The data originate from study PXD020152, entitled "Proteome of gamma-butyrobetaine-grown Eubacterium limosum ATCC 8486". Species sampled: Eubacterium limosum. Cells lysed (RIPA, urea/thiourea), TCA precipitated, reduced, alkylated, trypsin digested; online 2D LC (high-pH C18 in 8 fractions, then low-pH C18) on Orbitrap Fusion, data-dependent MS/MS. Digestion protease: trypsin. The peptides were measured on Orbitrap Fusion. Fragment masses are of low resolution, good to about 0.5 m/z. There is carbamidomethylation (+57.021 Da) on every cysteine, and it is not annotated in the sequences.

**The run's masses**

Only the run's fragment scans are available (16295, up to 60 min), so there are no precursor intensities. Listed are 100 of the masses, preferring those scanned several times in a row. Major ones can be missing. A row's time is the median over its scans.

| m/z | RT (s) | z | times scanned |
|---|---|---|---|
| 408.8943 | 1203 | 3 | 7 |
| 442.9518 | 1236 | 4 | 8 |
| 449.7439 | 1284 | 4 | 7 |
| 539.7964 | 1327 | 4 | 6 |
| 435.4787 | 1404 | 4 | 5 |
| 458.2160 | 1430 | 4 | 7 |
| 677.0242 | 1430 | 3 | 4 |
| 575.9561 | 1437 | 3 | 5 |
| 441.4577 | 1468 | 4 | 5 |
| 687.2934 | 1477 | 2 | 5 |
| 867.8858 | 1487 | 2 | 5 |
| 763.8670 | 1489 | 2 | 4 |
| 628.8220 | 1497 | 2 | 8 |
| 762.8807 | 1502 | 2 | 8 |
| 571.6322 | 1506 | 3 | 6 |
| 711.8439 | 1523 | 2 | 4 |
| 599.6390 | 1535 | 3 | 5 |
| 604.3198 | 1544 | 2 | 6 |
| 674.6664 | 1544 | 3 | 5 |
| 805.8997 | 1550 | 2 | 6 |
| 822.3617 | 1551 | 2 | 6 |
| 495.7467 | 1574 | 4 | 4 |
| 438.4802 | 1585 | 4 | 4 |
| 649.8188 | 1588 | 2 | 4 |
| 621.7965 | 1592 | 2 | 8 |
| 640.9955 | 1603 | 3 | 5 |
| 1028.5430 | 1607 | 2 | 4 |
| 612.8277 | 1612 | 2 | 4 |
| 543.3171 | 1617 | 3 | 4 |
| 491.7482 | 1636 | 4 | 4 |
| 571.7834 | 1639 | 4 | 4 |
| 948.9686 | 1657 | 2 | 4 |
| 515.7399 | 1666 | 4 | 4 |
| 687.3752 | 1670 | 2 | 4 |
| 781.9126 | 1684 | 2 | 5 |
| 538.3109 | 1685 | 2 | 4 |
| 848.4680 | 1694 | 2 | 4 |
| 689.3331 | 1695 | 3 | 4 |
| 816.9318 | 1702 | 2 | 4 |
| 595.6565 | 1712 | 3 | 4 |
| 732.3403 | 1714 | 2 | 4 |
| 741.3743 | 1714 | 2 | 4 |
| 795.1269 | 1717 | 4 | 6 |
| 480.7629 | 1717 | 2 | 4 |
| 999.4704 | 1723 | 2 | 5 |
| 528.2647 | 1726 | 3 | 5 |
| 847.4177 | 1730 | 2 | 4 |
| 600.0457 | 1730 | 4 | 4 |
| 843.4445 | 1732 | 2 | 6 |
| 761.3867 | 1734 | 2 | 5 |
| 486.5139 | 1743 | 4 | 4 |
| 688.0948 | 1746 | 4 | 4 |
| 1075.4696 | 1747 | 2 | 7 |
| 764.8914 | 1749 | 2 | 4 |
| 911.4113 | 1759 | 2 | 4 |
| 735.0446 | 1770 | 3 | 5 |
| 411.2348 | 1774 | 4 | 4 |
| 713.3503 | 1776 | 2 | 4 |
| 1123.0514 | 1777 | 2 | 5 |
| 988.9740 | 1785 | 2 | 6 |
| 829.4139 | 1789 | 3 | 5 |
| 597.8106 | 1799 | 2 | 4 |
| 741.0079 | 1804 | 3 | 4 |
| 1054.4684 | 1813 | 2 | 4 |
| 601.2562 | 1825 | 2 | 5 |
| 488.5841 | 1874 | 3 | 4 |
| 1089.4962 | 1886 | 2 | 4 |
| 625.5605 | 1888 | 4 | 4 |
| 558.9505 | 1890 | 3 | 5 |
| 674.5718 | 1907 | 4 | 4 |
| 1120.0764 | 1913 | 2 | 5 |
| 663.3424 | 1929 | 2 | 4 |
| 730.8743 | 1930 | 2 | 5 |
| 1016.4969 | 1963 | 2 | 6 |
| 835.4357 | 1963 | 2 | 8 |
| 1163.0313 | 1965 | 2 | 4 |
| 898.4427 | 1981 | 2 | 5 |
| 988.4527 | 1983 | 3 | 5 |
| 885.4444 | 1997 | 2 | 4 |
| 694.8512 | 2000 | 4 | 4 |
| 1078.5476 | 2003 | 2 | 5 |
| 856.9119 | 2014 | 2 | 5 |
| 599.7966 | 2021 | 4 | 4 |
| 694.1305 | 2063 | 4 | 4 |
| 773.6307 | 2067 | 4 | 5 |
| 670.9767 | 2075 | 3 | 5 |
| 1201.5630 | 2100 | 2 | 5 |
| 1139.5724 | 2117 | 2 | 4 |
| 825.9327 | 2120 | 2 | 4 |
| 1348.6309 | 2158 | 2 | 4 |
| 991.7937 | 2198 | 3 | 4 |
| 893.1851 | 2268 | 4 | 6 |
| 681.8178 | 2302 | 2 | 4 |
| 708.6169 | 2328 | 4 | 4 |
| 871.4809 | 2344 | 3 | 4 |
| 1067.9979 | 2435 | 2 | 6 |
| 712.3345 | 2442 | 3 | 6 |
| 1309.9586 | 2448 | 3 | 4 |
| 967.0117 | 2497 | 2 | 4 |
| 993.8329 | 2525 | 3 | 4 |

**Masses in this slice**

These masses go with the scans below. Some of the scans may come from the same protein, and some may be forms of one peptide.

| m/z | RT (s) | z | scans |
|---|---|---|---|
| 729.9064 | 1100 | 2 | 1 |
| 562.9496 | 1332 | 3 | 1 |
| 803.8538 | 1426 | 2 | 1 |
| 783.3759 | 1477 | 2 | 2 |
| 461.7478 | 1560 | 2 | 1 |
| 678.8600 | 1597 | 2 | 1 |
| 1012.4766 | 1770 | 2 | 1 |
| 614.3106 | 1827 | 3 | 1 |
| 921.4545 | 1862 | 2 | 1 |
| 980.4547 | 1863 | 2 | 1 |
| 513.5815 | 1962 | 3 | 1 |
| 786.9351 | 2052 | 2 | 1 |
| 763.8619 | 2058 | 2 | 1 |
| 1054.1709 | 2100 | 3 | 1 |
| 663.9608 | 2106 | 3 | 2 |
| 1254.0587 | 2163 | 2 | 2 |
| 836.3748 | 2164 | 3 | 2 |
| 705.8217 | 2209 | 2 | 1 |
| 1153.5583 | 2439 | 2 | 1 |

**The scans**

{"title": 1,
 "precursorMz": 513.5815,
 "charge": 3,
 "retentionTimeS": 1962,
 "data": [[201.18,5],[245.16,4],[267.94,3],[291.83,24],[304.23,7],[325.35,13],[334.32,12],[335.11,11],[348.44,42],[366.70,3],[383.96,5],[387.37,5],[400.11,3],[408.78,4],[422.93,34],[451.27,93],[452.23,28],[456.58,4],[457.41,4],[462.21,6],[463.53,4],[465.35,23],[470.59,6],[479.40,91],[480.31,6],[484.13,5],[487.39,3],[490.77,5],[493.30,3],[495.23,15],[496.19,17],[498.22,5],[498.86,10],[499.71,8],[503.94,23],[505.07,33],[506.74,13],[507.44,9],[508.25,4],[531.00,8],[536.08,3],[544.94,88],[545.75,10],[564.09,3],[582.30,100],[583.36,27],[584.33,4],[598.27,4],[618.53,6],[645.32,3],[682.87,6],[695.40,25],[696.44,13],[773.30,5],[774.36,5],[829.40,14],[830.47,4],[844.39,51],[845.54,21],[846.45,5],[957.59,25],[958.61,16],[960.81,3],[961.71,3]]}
Call: KDVEDWAIMFER, secure, 99%
Annotated peaks: y2 304.23 | y3 451.27 | y4 582.30 | y4^2+ 291.83 | y5 695.40 | y5^2+ 348.44 | y6^2+ 383.96 | b6 773.30 | b6^2+ 387.37 | b7 844.39 | b7^2+ 422.93 | b8 957.59 | b8^2+ 479.40 | b9^2+ 544.94 | b10^2+ 618.53 | b11^2+ 682.87 | y3 iso1 452.23 | y4 iso1 583.36 | y5 iso1 696.44 | b7 iso1 845.54 | b8 iso1 958.61

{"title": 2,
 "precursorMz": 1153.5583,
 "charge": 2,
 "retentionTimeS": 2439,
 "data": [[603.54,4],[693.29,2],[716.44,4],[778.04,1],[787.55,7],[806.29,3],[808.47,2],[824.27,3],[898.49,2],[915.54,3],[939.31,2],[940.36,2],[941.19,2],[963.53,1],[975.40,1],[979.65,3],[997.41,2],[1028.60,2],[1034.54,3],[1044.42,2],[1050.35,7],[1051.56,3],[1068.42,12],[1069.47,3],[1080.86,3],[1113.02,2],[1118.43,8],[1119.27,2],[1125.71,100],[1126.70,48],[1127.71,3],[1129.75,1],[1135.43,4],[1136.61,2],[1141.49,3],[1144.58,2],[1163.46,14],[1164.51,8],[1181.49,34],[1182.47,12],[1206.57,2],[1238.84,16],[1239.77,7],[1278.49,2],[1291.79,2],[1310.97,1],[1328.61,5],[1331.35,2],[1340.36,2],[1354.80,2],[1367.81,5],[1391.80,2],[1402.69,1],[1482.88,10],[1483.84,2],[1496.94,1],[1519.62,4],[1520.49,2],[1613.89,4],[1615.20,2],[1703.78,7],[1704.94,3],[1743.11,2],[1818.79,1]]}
Call: AFTDEEMDEIPLQAIDDIIK, secure, 99%
Annotated peaks: y5 603.54 | y6 716.44 | y7 787.55 | y8 915.54 | y9 1028.60 | y10 1125.71 | y11 1238.84 | y12 1367.81 | y13 1482.88 | y14 1613.89 | b6 693.29 | b7 824.27 | b8 939.31 | b9 1068.42 | b10 1181.49 | b13 1519.62 | b15 1703.78 | b7-H2O 806.29 | b9-H2O 1050.35 | b10-H2O 1163.46 | prec-H2O^2+ 1144.58 | b9 iso1 1069.47 | y10 iso1 1126.70 | b10-H2O iso1 1164.51 | b10 iso1 1182.47 | y11 iso1 1239.77 | y13 iso1 1483.84 | b13 iso1 1520.49 | b15 iso1 1704.94

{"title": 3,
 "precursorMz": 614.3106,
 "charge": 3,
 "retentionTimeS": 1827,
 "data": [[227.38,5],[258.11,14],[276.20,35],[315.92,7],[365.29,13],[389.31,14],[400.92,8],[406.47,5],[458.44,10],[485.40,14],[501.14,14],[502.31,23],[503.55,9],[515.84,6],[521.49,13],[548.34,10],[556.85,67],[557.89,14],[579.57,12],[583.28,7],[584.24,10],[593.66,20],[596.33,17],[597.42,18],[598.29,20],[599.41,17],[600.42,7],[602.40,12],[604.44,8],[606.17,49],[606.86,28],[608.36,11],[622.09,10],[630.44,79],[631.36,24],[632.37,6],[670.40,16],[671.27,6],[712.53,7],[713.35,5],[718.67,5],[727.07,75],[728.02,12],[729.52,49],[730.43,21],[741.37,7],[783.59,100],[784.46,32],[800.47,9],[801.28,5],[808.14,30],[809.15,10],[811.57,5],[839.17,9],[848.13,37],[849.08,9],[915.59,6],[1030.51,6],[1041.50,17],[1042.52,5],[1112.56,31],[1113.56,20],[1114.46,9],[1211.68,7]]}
Call: LIEENPDDDAVQILEK, secure, 99%
Annotated peaks: y2 276.20 | y3 389.31 | y4 502.31 | y5 630.44 | y5^2+ 315.92 | y6 729.52 | y6^2+ 365.29 | y7 800.47 | y7^2+ 400.92 | y8 915.59 | y8^2+ 458.44 | y9 1030.51 | y9^2+ 515.84 | y11^2+ 622.09 | y14^2+ 808.14 | b2 227.38 | b7 811.57 | b9 1041.50 | b9^2+ 521.49 | b10 1112.56 | b10^2+ 556.85 | b11 1211.68 | b11^2+ 606.17 | b13^2+ 727.07 | b14^2+ 783.59 | b15^2+ 848.13 | y2-H2O 258.11 | y6-NH3 712.53 | b11-H2O^2+ 597.42 | b15-H2O^2+ 839.17 | b4 or y4-NH3 485.40 | prec-H2O^3+ 608.36 | y5 iso1 631.36 | y6 iso1 730.43 | y7 iso1 801.28 | b9 iso1 1042.52 | b10 iso1 1113.56

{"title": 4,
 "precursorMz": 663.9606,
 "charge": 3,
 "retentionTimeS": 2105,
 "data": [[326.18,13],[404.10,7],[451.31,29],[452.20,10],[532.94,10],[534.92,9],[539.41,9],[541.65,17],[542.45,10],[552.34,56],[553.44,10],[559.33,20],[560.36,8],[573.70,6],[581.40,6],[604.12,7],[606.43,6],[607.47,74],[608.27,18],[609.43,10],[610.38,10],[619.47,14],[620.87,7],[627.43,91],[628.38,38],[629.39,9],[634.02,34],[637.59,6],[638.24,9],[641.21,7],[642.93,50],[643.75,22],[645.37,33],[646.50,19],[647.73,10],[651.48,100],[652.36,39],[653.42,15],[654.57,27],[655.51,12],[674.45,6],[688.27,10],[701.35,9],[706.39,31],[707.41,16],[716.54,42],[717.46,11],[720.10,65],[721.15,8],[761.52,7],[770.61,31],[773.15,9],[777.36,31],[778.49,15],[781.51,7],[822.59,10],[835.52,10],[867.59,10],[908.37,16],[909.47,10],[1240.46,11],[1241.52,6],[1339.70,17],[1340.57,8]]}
Call: GGDDTLFAMCDGVVTFER, secure, 99%
Annotated peaks: y3 451.31 | y4 552.34 | y5 651.48 | y5^2+ 326.18 | y9^2+ 541.65 | y10^2+ 607.47 | y11^2+ 642.93 | y12^2+ 716.54 | y13^2+ 773.15 | b6 559.33 | b7 706.39 | b8 777.36 | b10^2+ 534.92 | b12 1240.46 | b12^2+ 620.87 | b13 1339.70 | b14^2+ 720.10 | b15^2+ 770.61 | y9-H2O^2+ 532.94 | y11-H2O^2+ 634.02 | b15-H2O^2+ 761.52 | b9 or b17^2+ 908.37 | y3 iso1 452.20 | y4 iso1 553.44 | b6 iso1 560.36 | y5 iso1 652.36 | b7 iso1 707.41 | b8 iso1 778.49 | b12 iso1 1241.52 | b13 iso1 1340.57

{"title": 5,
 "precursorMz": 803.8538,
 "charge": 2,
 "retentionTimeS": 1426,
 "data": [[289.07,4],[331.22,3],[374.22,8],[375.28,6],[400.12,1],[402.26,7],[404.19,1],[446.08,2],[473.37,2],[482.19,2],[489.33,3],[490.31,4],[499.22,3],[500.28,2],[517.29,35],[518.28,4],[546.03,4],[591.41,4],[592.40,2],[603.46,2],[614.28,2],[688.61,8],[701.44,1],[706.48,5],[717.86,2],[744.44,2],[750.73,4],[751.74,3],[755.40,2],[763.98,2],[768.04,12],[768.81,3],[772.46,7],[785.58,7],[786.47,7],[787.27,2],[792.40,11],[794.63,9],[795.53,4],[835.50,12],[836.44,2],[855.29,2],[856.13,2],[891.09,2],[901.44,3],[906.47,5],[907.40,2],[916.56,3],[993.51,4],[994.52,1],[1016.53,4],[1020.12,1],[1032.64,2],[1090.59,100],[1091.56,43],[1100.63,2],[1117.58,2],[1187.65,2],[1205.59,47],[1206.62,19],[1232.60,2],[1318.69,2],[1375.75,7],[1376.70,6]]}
Call: ACGIDPSAEDTDVTR, secure, 99%
Annotated peaks: y3 375.28 | y4 490.31 | y5 591.41 | y6 706.48 | y7 835.50 | y8 906.47 | y9 993.51 | y10 1090.59 | y10^2+ 546.03 | y11 1205.59 | y11^2+ 603.46 | y12 1318.69 | y13 1375.75 | y13^2+ 688.61 | b3 289.07 | b4 402.26 | b5 517.29 | b7 701.44 | b8 772.46 | b9 901.44 | b10 1016.53 | b11 1117.58 | b12 1232.60 | y4-NH3 473.37 | y11-H2O 1187.65 | b5-H2O 499.22 | b8-NH3 755.40 | a4 374.22 | a5 489.33 | prec-H2O^2+ 794.63 | b5 iso1 518.28 | y7 iso1 836.44 | y8 iso1 907.40 | y9 iso1 994.52 | y10 iso1 1091.56 | y11 iso1 1206.62 | y13 iso1 1376.70

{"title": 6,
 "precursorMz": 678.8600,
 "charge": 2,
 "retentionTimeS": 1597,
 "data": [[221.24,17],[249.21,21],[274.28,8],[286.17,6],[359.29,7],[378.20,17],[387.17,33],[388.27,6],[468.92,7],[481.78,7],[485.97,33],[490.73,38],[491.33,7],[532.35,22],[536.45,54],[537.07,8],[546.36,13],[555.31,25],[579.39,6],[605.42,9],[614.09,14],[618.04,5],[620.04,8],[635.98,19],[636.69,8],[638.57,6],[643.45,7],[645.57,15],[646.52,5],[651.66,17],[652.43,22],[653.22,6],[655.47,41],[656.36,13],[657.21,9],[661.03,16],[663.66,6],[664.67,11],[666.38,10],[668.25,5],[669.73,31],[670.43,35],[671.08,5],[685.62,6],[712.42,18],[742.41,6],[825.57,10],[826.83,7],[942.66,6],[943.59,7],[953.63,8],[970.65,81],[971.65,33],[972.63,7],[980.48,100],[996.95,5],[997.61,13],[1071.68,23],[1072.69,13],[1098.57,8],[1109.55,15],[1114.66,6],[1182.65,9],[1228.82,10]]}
Call: DGITPEVIQQTR, secure, 99%
Annotated peaks: y4 532.35 | y5 645.57 | y8 970.65 | y8^2+ 485.97 | y9 1071.68 | y9^2+ 536.45 | b3 286.17 | b4 387.17 | b7 712.42 | b8 825.57 | b11 1182.65 | a4 359.29 | prec-H2O^2+ 669.73 | b4 iso1 388.27 | y5 iso1 646.52 | y8 iso1 971.65 | y9 iso1 1072.69

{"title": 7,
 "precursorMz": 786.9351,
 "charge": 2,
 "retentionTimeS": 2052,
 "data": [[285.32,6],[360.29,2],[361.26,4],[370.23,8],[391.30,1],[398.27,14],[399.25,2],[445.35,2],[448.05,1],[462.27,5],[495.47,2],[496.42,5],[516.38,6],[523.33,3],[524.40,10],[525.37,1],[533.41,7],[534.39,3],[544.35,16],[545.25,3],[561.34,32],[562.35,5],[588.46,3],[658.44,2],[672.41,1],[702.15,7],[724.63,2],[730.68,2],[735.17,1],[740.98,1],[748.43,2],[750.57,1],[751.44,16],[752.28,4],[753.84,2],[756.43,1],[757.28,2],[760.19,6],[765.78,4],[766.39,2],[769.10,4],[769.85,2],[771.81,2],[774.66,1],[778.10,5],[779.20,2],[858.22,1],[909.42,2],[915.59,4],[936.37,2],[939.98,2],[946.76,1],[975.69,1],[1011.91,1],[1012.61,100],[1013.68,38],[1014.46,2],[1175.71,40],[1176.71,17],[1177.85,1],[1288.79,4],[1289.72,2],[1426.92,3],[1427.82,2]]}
Call: AVNIYPGQIDELLK, secure, 99%
Annotated peaks: y8 915.59 | y9 1012.61 | y10 1175.71 | y10^2+ 588.46 | y11 1288.79 | y12^2+ 702.15 | y13^2+ 751.44 | b3 285.32 | b4 398.27 | b5 561.34 | b6 658.44 | b13 1426.92 | b5-NH3 544.35 | a4 370.23 | a5 533.41 | prec-H2O^2+ 778.10 | b4 iso1 399.25 | b5-NH3 iso1 545.25 | b5 iso1 562.35 | y9 iso1 1013.68 | y10 iso1 1176.71 | y11 iso1 1289.72 | b13 iso1 1427.82

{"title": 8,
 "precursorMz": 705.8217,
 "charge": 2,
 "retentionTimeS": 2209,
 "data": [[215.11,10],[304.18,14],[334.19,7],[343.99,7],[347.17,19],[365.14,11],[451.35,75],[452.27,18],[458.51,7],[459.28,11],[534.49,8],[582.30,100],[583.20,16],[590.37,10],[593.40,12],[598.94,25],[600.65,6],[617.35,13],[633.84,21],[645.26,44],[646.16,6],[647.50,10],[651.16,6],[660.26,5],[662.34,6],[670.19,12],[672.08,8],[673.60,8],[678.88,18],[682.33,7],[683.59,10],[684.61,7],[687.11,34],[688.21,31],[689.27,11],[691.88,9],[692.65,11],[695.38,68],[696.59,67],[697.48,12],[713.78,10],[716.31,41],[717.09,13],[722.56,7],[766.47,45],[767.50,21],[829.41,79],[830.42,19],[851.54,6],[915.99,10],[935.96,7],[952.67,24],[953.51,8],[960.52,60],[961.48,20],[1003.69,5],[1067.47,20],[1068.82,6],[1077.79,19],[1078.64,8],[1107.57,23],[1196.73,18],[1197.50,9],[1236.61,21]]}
Relative to scan 1, this peptide measures about 128.09 Da lighter. Shared peaks include that scan's y2, y3, y4 and y5. Shifted by that mass: that scan's b6 to 645.26 (b5 here), b7 to 716.31 (b6 here), b8 to 829.41 (b7 here).
Call: DVEDWAIMFER, secure, 99%
Annotated peaks: y2 304.18 | y3 451.35 | y4 582.30 | y5 695.38 | y6 766.47 | y7 952.67 | y8 1067.47 | y8^2+ 534.49 | y9 1196.73 | y9^2+ 598.94 | b2 215.11 | b4 459.28 | b5 645.26 | b6 716.31 | b7 829.41 | b8 960.52 | b9 1107.57 | b10 1236.61 | a5 617.35 | y3 iso1 452.27 | y4 iso1 583.20 | b5 iso1 646.16 | y6 iso1 767.50 | b7 iso1 830.42 | y7 iso1 953.51 | b8 iso1 961.48

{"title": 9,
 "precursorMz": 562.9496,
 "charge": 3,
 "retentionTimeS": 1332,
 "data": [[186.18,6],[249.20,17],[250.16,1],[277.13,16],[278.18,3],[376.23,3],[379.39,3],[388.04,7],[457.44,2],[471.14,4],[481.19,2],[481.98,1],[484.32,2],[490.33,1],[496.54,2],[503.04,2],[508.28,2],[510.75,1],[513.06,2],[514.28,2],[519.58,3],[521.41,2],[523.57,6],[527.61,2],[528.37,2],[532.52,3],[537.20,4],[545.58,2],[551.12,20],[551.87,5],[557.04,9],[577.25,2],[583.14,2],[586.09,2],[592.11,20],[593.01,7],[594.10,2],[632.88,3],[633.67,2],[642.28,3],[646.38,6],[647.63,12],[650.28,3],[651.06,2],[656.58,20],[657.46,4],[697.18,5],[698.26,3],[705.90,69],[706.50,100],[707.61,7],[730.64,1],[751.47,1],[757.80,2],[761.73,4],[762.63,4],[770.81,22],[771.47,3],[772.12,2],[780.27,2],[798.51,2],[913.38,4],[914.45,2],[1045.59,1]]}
Call: FEVEHGVDKEEIQK, secure, 99%
Annotated peaks: y5 646.38 | y9 1045.59 | y10^2+ 592.11 | y11^2+ 656.58 | y12^2+ 705.90 | b2 277.13 | b3 376.23 | b5 642.28 | b8 913.38 | b9^2+ 521.41 | b11^2+ 650.28 | a2 249.20 | y11-H2O^2+ or y11-NH3^2+ 647.63 | b13^2+ or y13^2+ 770.81 | prec-H2O^3+ 557.04 | b8 iso1 914.45

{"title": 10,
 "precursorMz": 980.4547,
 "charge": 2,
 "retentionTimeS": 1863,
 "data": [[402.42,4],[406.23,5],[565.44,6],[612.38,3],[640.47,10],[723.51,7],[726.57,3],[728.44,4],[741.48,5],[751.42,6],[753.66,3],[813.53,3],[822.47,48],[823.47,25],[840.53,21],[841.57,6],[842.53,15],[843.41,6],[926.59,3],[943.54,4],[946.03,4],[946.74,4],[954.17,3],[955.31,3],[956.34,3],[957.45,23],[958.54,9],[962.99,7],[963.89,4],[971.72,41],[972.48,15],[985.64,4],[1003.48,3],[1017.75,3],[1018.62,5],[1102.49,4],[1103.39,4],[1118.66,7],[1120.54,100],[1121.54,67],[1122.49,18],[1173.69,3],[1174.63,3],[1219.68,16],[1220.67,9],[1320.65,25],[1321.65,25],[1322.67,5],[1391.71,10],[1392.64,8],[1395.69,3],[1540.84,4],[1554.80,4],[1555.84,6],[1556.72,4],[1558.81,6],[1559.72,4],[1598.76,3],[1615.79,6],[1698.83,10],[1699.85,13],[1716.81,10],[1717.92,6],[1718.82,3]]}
Call: YLEYATVYDNYYGTPK, secure, 99%
Annotated peaks: y4 402.42 | y5 565.44 | y6 728.44 | y7 842.53 | y8 957.45 | y9 1120.54 | y10 1219.68 | y11 1320.65 | y12 1391.71 | y13 1554.80 | b3 406.23 | b5 640.47 | b6 741.48 | b7 840.53 | b8 1003.48 | b9 1118.66 | b11 1395.69 | b12 1558.81 | b13 1615.79 | b14 1716.81 | y9-H2O 1102.49 | b6-H2O 723.51 | b7-H2O 822.47 | b8-H2O 985.64 | b12-H2O 1540.84 | b13-NH3 1598.76 | b14-H2O 1698.83 | b14-NH3 1699.85 | a5 612.38 | prec-H2O^2+ 971.72 | b7-H2O iso1 823.47 | b7 iso1 841.57 | y7 iso1 843.41 | y8 iso1 958.54 | y9 iso1 1121.54 | y10 iso1 1220.67 | y11 iso1 1321.65 | y12 iso1 1392.64 | b12 iso1 1559.72 | b14 iso1 1717.92

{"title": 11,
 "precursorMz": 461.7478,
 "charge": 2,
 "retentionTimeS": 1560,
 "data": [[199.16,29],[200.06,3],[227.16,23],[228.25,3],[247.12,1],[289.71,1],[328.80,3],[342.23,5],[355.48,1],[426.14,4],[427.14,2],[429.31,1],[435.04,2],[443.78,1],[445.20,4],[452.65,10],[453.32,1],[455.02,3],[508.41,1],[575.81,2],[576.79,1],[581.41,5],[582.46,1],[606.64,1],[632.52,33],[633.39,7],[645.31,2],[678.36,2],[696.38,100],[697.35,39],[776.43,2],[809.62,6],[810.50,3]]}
Call: LLDSFAEK, secure, 99%
Annotated peaks: y5 581.41 | y6 696.38 | y7 809.62 | b2 227.16 | b3 342.23 | a2 199.16 | prec-H2O^2+ 452.65 | y5 iso1 582.46 | y6 iso1 697.35 | y7 iso1 810.50

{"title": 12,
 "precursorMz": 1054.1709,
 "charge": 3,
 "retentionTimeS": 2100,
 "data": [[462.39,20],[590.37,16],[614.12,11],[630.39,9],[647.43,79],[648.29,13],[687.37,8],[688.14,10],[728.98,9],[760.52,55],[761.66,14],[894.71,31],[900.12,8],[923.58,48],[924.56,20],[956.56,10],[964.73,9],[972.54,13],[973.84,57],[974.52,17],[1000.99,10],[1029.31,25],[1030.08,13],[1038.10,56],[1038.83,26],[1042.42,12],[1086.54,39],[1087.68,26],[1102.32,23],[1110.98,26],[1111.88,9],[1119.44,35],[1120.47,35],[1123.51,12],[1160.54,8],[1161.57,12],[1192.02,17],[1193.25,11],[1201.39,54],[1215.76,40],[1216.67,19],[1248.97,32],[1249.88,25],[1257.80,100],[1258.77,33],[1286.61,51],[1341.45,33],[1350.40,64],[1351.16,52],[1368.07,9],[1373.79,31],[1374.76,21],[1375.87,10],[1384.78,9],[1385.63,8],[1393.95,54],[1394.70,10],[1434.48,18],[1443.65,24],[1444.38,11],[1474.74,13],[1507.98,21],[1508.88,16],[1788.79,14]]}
Call: LAEIARDEDFNVTQDDLEYYIGQSVEK, secure, 99%
Annotated peaks: y4 462.39 | y5 590.37 | y6 647.43 | y7 760.52 | y8 923.58 | y9 1086.54 | y10 1215.76 | y15^2+ 894.71 | y17^2+ 1000.99 | y23^2+ 1368.07 | b10 1160.54 | b12 1373.79 | b12^2+ 687.37 | b13 1474.74 | b17^2+ 973.84 | b18^2+ 1038.10 | b19^2+ 1119.44 | b20^2+ 1201.39 | b21^2+ 1257.80 | b23^2+ 1350.40 | b24^2+ 1393.95 | b26^2+ 1507.98 | y6-NH3 630.39 | b13-H2O^2+ 728.98 | b17-H2O^2+ 964.73 | b18-H2O^2+ 1029.31 | b23-H2O^2+ 1341.45 | b24-H2O^2+ 1384.78 | b25-H2O^2+ 1434.48 | y12 or b25^2+ 1443.65 | y6 iso1 648.29 | y7 iso1 761.66 | y8 iso1 924.56 | y9 iso1 1087.68 | y10 iso1 1216.67 | b12 iso1 1374.76

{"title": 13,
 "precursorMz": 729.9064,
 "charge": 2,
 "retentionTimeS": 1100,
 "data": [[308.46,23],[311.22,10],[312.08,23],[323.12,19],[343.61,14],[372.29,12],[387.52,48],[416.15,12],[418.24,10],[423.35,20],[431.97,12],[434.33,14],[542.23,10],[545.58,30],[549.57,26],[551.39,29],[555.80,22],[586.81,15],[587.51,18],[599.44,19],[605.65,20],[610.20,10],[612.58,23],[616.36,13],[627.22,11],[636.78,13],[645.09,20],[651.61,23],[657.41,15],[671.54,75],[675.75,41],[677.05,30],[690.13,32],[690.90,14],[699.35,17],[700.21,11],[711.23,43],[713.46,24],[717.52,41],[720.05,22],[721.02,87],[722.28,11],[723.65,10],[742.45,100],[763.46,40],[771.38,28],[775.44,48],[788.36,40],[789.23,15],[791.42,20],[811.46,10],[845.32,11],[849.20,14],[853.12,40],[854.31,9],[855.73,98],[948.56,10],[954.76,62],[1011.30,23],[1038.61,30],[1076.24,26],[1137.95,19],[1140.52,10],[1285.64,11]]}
Call: GDGQFVLAGNILVR, secure, 99%
Annotated peaks: y3 387.52 | y6 671.54 | y7 742.45 | y8 855.73 | y9 954.76 | b7 717.52 | b8 788.36 | b6-NH3 587.51 | b7-H2O 699.35 | prec-H2O^2+ 721.02 | b8 iso1 789.23

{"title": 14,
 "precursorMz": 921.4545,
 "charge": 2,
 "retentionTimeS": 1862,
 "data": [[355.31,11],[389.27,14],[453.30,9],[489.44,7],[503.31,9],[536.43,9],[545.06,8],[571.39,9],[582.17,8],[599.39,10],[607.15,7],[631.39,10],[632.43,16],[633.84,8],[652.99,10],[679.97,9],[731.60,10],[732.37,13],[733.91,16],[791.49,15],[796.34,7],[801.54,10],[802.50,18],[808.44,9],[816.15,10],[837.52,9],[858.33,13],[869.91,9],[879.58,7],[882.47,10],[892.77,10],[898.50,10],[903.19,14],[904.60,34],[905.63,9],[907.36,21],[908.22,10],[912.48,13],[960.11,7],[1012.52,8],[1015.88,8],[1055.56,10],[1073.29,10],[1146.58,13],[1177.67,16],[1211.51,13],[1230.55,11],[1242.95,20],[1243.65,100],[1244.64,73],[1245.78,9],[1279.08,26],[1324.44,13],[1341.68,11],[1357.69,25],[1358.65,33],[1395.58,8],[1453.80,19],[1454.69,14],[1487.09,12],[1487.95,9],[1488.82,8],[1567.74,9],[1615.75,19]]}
Against scan 3, this peptide measures about 0.98 Da heavier. Recurring here: that scan's b11, y3 and y14^2+.
Call: LIEENPDDDAVQ(deam)ILEK, favoured, 80%
Annotated peaks: y3 389.27 | y5 631.39 | y7 801.54 | y10 1146.58 | y11 1243.65 | y12 1357.69 | y14 1615.75 | y14^2+ 808.44 | b5 599.39 | b11 1211.51 | b13 1453.80 | a5 571.39 | prec-H2O^2+ 912.48 | y11 iso1 1244.64 | b13 iso1 1454.69

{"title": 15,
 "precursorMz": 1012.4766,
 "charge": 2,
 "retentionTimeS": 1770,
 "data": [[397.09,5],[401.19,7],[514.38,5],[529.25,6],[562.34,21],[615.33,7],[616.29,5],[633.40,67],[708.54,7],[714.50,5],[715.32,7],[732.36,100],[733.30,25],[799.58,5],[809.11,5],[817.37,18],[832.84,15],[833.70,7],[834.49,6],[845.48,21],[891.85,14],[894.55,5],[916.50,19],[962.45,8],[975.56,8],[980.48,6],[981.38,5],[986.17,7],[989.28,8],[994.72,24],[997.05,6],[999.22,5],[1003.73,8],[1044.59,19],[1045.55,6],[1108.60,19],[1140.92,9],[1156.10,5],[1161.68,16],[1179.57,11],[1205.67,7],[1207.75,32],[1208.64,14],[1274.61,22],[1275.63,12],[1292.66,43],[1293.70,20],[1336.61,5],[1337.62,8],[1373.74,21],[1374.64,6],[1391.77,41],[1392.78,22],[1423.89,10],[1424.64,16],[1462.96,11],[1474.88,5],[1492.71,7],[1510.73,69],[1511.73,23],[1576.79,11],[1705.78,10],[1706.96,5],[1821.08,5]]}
Call: EIDGVSSEYQAIVANEN(deam)GK, probable, 95%
Annotated peaks: y5 562.34 | y6 633.40 | y7 732.36 | y8 845.48 | y9 916.50 | y10 1044.59 | y11 1207.75 | y12 1336.61 | y13 1423.89 | y14 1510.73 | b5 514.38 | b8 817.37 | b9 980.48 | b10 1108.60 | b11 1179.57 | b12 1292.66 | b13 1391.77 | b15 1576.79 | b16 1705.78 | y6-H2O 615.33 | y7-H2O 714.50 | y7-NH3 715.32 | y14-H2O 1492.71 | b4-H2O 397.09 | b9-H2O 962.45 | b11-H2O 1161.68 | b12-H2O 1274.61 | b13-H2O 1373.74 | prec-H2O^2+ 1003.73 | y7 iso1 733.30 | b9 iso1 981.38 | y10 iso1 1045.55 | y11 iso1 1208.64 | b12 iso1 1293.70 | b13 iso1 1392.78 | y14 iso1 1511.73 | b16 iso1 1706.96

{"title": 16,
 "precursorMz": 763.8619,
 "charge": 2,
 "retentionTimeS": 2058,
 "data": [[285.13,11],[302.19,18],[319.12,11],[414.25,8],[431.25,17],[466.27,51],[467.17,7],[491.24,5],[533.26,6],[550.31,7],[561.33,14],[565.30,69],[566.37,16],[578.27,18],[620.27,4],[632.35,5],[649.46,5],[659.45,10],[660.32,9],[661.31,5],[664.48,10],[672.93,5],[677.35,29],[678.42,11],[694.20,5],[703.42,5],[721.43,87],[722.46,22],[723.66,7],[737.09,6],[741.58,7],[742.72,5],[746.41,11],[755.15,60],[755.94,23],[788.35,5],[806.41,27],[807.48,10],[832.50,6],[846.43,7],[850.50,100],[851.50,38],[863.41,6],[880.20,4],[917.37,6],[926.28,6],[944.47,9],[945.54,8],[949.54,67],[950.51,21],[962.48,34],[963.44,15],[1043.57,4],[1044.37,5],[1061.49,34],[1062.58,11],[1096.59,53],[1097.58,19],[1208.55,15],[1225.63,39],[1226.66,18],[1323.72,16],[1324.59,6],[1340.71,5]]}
Call: WDEFVEGVVFDGK, secure, 99%
Annotated peaks: y3 319.12 | y4 466.27 | y5 565.30 | y6 664.48 | y7 721.43 | y8 850.50 | y9 949.54 | y10 1096.59 | y11 1225.63 | y12 1340.71 | b2 302.19 | b3 431.25 | b4 578.27 | b5 677.35 | b6 806.41 | b7 863.41 | b8 962.48 | b9 1061.49 | b10 1208.55 | b11 1323.72 | y7-H2O 703.42 | y8-H2O 832.50 | b2-NH3 285.13 | b5-H2O 659.45 | b6-H2O 788.35 | b8-H2O 944.47 | b9-H2O 1043.57 | a4 550.31 | a5 649.46 | prec-H2O^2+ 755.15 | y4 iso1 467.17 | y5 iso1 566.37 | b5 iso1 678.42 | y7 iso1 722.46 | b6 iso1 807.48 | y8 iso1 851.50 | y9 iso1 950.51 | b8 iso1 963.44 | b9 iso1 1062.58 | y10 iso1 1097.58 | y11 iso1 1226.66 | b11 iso1 1324.59

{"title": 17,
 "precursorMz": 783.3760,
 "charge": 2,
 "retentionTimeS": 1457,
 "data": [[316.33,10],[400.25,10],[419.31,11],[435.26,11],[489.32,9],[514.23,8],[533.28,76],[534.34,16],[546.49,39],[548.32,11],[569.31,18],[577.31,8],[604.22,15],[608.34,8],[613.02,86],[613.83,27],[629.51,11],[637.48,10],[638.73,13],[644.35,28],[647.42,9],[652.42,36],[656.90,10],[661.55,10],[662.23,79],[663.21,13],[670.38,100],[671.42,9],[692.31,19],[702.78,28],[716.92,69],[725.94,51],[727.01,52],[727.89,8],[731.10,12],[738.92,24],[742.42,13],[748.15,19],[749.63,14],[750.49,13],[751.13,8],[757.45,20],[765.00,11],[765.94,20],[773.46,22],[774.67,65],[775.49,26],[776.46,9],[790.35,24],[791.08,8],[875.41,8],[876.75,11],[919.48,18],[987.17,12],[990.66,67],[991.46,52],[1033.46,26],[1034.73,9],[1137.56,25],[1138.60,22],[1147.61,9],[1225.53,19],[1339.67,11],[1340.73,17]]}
Call: LLDSFAEKENRED, secure, 99%
Annotated peaks: y3 419.31 | y4 533.28 | y5 662.23 | y6 790.35 | y7 919.48 | y8 990.66 | y9 1137.56 | y9^2+ 569.31 | y10^2+ 613.02 | y11 1339.67 | y11^2+ 670.38 | y12^2+ 727.01 | b6 647.42 | b9 1033.46 | b10 1147.61 | b11^2+ 652.42 | b12^2+ 716.92 | y5-H2O 644.35 | a5 548.32 | prec-H2O^2+ 774.67 | y4 iso1 534.34 | y5 iso1 663.21 | y9 iso1 1138.60

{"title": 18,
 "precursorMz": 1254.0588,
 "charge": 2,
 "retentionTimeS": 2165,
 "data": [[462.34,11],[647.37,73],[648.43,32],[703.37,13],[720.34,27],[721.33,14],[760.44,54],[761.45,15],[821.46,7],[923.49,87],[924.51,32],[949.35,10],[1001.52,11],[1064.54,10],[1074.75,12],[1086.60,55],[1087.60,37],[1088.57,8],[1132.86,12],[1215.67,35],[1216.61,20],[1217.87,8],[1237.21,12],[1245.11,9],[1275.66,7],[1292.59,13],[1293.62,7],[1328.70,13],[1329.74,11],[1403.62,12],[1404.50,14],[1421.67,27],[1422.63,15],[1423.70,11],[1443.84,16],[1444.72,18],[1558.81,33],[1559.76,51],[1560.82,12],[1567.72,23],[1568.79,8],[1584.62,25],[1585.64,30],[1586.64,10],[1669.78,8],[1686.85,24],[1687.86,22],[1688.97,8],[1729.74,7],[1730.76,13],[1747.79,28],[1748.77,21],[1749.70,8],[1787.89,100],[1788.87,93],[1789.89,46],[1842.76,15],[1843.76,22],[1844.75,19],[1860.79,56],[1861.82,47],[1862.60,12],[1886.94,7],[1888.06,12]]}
Relative to scan 12, the neutral mass is about 653.39 Da lighter. Recurring here: scan 12's y4, y6, y7, y8, y9 and y10. Shifted by that mass: scan 12's b12 to 720.34 (b6 here), b13 to 821.46 (b7 here).
Call: DEDFNVTQDDLEYYIGQSVEK, secure, 99%
Annotated peaks: y4 462.34 | y6 647.37 | y7 760.44 | y8 923.49 | y9 1086.60 | y10 1215.67 | y11 1328.70 | y12 1443.84 | y13 1558.81 | y14 1686.85 | y15 1787.89 | y16 1886.94 | y18^2+ 1074.75 | b6 720.34 | b7 821.46 | b8 949.35 | b9 1064.54 | b11 1292.59 | b12 1421.67 | b13 1584.62 | b14 1747.79 | b15 1860.79 | y14-NH3 1669.78 | b6-NH3 703.37 | b11-NH3 1275.66 | b12-H2O 1403.62 | b12-NH3 1404.50 | b13-NH3 1567.72 | b14-H2O 1729.74 | b14-NH3 1730.76 | b15-H2O 1842.76 | b15-NH3 1843.76 | prec-H2O^2+ 1245.11 | y6 iso1 648.43 | b6 iso1 721.33 | y7 iso1 761.45 | y8 iso1 924.51 | y9 iso1 1087.60 | y10 iso1 1216.61 | b11 iso1 1293.62 | y11 iso1 1329.74 | b12 iso1 1422.63 | b13-NH3 iso1 1568.79 | b13 iso1 1585.64 | y14 iso1 1687.86 | b14 iso1 1748.77 | y15 iso1 1788.87 | b15-NH3 iso1 1844.75 | b15 iso1 1861.82

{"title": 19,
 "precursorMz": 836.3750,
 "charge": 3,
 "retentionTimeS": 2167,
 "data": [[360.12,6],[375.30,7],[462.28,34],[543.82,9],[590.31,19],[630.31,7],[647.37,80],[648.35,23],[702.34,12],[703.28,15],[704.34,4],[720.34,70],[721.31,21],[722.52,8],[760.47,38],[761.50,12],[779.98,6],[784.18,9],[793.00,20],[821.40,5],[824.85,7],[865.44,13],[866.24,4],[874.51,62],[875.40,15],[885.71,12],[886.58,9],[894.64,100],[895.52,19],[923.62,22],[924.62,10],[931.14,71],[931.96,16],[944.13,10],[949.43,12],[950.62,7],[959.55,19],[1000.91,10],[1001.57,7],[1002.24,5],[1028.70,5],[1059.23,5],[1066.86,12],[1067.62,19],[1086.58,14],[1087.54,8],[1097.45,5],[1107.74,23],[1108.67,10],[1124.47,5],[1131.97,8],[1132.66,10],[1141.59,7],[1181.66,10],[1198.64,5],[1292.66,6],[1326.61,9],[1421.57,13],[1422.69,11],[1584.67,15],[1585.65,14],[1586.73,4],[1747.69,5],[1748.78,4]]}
The same neutral mass as scan 18, at another charge and at about the same time. Shared peaks include that scan's b12, b13, b14, y4, y6, y7, y8 and y9.
Call: DEDFNVTQDDLEYYIGQSVEK, secure, 99%
Annotated peaks: y3 375.30 | y4 462.28 | y5 590.31 | y6 647.37 | y7 760.47 | y8 923.62 | y9 1086.58 | y9^2+ 543.82 | y13^2+ 779.98 | y15^2+ 894.64 | y16^2+ 944.13 | y17^2+ 1000.91 | y19^2+ 1131.97 | b3 360.12 | b6 720.34 | b7 821.40 | b8 949.43 | b11 1292.66 | b12 1421.57 | b13 1584.67 | b13^2+ 793.00 | b14 1747.69 | b14^2+ 874.51 | b15^2+ 931.14 | b16^2+ 959.55 | b18^2+ 1066.86 | y6-NH3 630.31 | y10-NH3 1198.64 | b6-NH3 703.28 | b14-H2O^2+ 865.44 | b19-H2O^2+ 1107.74 | b6-H2O or b12-H2O^2+ 702.34 | y6 iso1 648.35 | b6-NH3 iso1 704.34 | b6 iso1 721.31 | y7 iso1 761.50 | y8 iso1 924.62 | y9 iso1 1087.54 | b12 iso1 1422.69 | b13 iso1 1585.65 | b14 iso1 1748.78

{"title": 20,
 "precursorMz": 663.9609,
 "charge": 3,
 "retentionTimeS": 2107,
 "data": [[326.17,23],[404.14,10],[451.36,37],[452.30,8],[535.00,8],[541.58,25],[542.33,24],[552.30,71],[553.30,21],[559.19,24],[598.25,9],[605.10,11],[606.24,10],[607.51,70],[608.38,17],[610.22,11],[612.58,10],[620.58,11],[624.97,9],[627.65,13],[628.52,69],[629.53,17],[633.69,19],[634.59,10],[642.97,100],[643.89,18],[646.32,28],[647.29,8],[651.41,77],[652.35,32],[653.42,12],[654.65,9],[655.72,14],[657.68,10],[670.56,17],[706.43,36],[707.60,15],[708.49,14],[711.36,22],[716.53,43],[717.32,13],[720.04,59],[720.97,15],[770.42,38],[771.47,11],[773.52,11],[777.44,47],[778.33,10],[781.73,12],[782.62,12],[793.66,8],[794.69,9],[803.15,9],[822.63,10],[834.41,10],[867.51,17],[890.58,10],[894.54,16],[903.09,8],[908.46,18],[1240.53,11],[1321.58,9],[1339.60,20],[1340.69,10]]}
Same precursor as scan 4 and at about the same time. Recurring here: scan 4's b14^2+, b15^2+, y3, y4, y5, y10^2+, y11^2+ and y12^2+.
Call: GGDDTLFAMCDGVVTFER, secure, 99%
Annotated peaks: y3 451.36 | y4 552.30 | y5 651.41 | y10^2+ 607.51 | y11^2+ 642.97 | y12^2+ 716.53 | b6 559.19 | b7 706.43 | b8 777.44 | b10^2+ 535.00 | b12 1240.53 | b13 1339.60 | b13^2+ 670.56 | b14^2+ 720.04 | b15^2+ 770.42 | b13-H2O 1321.58 | b9 or b17^2+ 908.46 | y3 iso1 452.30 | y4 iso1 553.30 | y5 iso1 652.35 | b7 iso1 707.60 | b8 iso1 778.33 | b13 iso1 1340.69

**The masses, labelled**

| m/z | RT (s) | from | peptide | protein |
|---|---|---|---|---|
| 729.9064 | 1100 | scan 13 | GDGQFVLAGNILVR | rpmA |
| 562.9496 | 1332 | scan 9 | FEVEHGVDKEEIQK | Phenylacetate-coenzyme A ligase (A0AAC9W1W8) |
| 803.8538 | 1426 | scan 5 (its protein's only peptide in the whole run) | ACGIDPSAEDTDVTR | SAM-dependent methyltransferase (A0AAC9QUE7) (rests on one peptide) |
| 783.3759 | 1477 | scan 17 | LLDSFAEKENRED | Uncharacterized protein (A0AAC9W4Z7) |
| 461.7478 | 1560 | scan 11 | LLDSFAEK | Uncharacterized protein (A0AAC9W4Z7) |
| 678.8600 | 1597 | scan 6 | DGITPEVIQQTR | RNA-binding protein (A0AAC9W3P0) |
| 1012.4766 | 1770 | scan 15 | EIDGVSSEYQAIVANEN(deam)GK | Phenylacetate-coenzyme A ligase (A0AAC9W1W8) |
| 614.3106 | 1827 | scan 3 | LIEENPDDDAVQILEK | Uncharacterized protein (A0AAC9W4Z7) |
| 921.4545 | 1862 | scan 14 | LIEENPDDDAVQ(deam)ILEK (uncertain) | Uncharacterized protein (A0AAC9W4Z7), if the peptide is right |
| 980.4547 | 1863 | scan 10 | YLEYATVYDNYYGTPK | gmk |
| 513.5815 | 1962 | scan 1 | KDVEDWAIMFER | Phenylacetate-coenzyme A ligase (A0AAC9W1W8) |
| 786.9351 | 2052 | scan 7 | AVNIYPGQIDELLK | Phenylacetate-coenzyme A ligase (A0AAC9W1W8) |
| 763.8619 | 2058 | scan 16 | WDEFVEGVVFDGK | Uncharacterized protein (A0AAC9W4Z7) |
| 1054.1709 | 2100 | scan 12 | LAEIARDEDFNVTQDDLEYYIGQSVEK | Uncharacterized protein (A0AAC9W4Z7) |
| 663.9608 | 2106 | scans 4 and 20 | GGDDTLFAMCDGVVTFER | rpmA |
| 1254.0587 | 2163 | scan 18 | DEDFNVTQDDLEYYIGQSVEK | Uncharacterized protein (A0AAC9W4Z7) |
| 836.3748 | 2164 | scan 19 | DEDFNVTQDDLEYYIGQSVEK | Uncharacterized protein (A0AAC9W4Z7) |
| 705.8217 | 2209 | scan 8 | DVEDWAIMFER | Phenylacetate-coenzyme A ligase (A0AAC9W1W8) |
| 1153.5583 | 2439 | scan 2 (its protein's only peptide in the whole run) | AFTDEEMDEIPLQAIDDIIK | Uncharacterized protein (A0AAC9W2L2) (rests on one peptide) |

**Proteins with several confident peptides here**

- Scans 1, 7, 8, 9 and 15: 5 peptides of Phenylacetate-coenzyme A ligase (B2M23_02320, A0AAC9W1W8). These scans cover residues 91-102, 319-351 and 358-371 of its 411 residues.
- Scans 3, 11, 12, 16, 17, 18 and 19: 6 peptides of Uncharacterized protein (B2M23_19745, A0AAC9W4Z7). These scans cover residues 95-107 and 124-179 of its 179 residues. Scan 14 may belong here too.
- Scans 4, 13 and 20: 2 peptides of Large ribosomal subunit protein bL27 (rpmA, A0A0U3FZ35). These scans cover residues 34-47 and 62-79 of its 95 residues.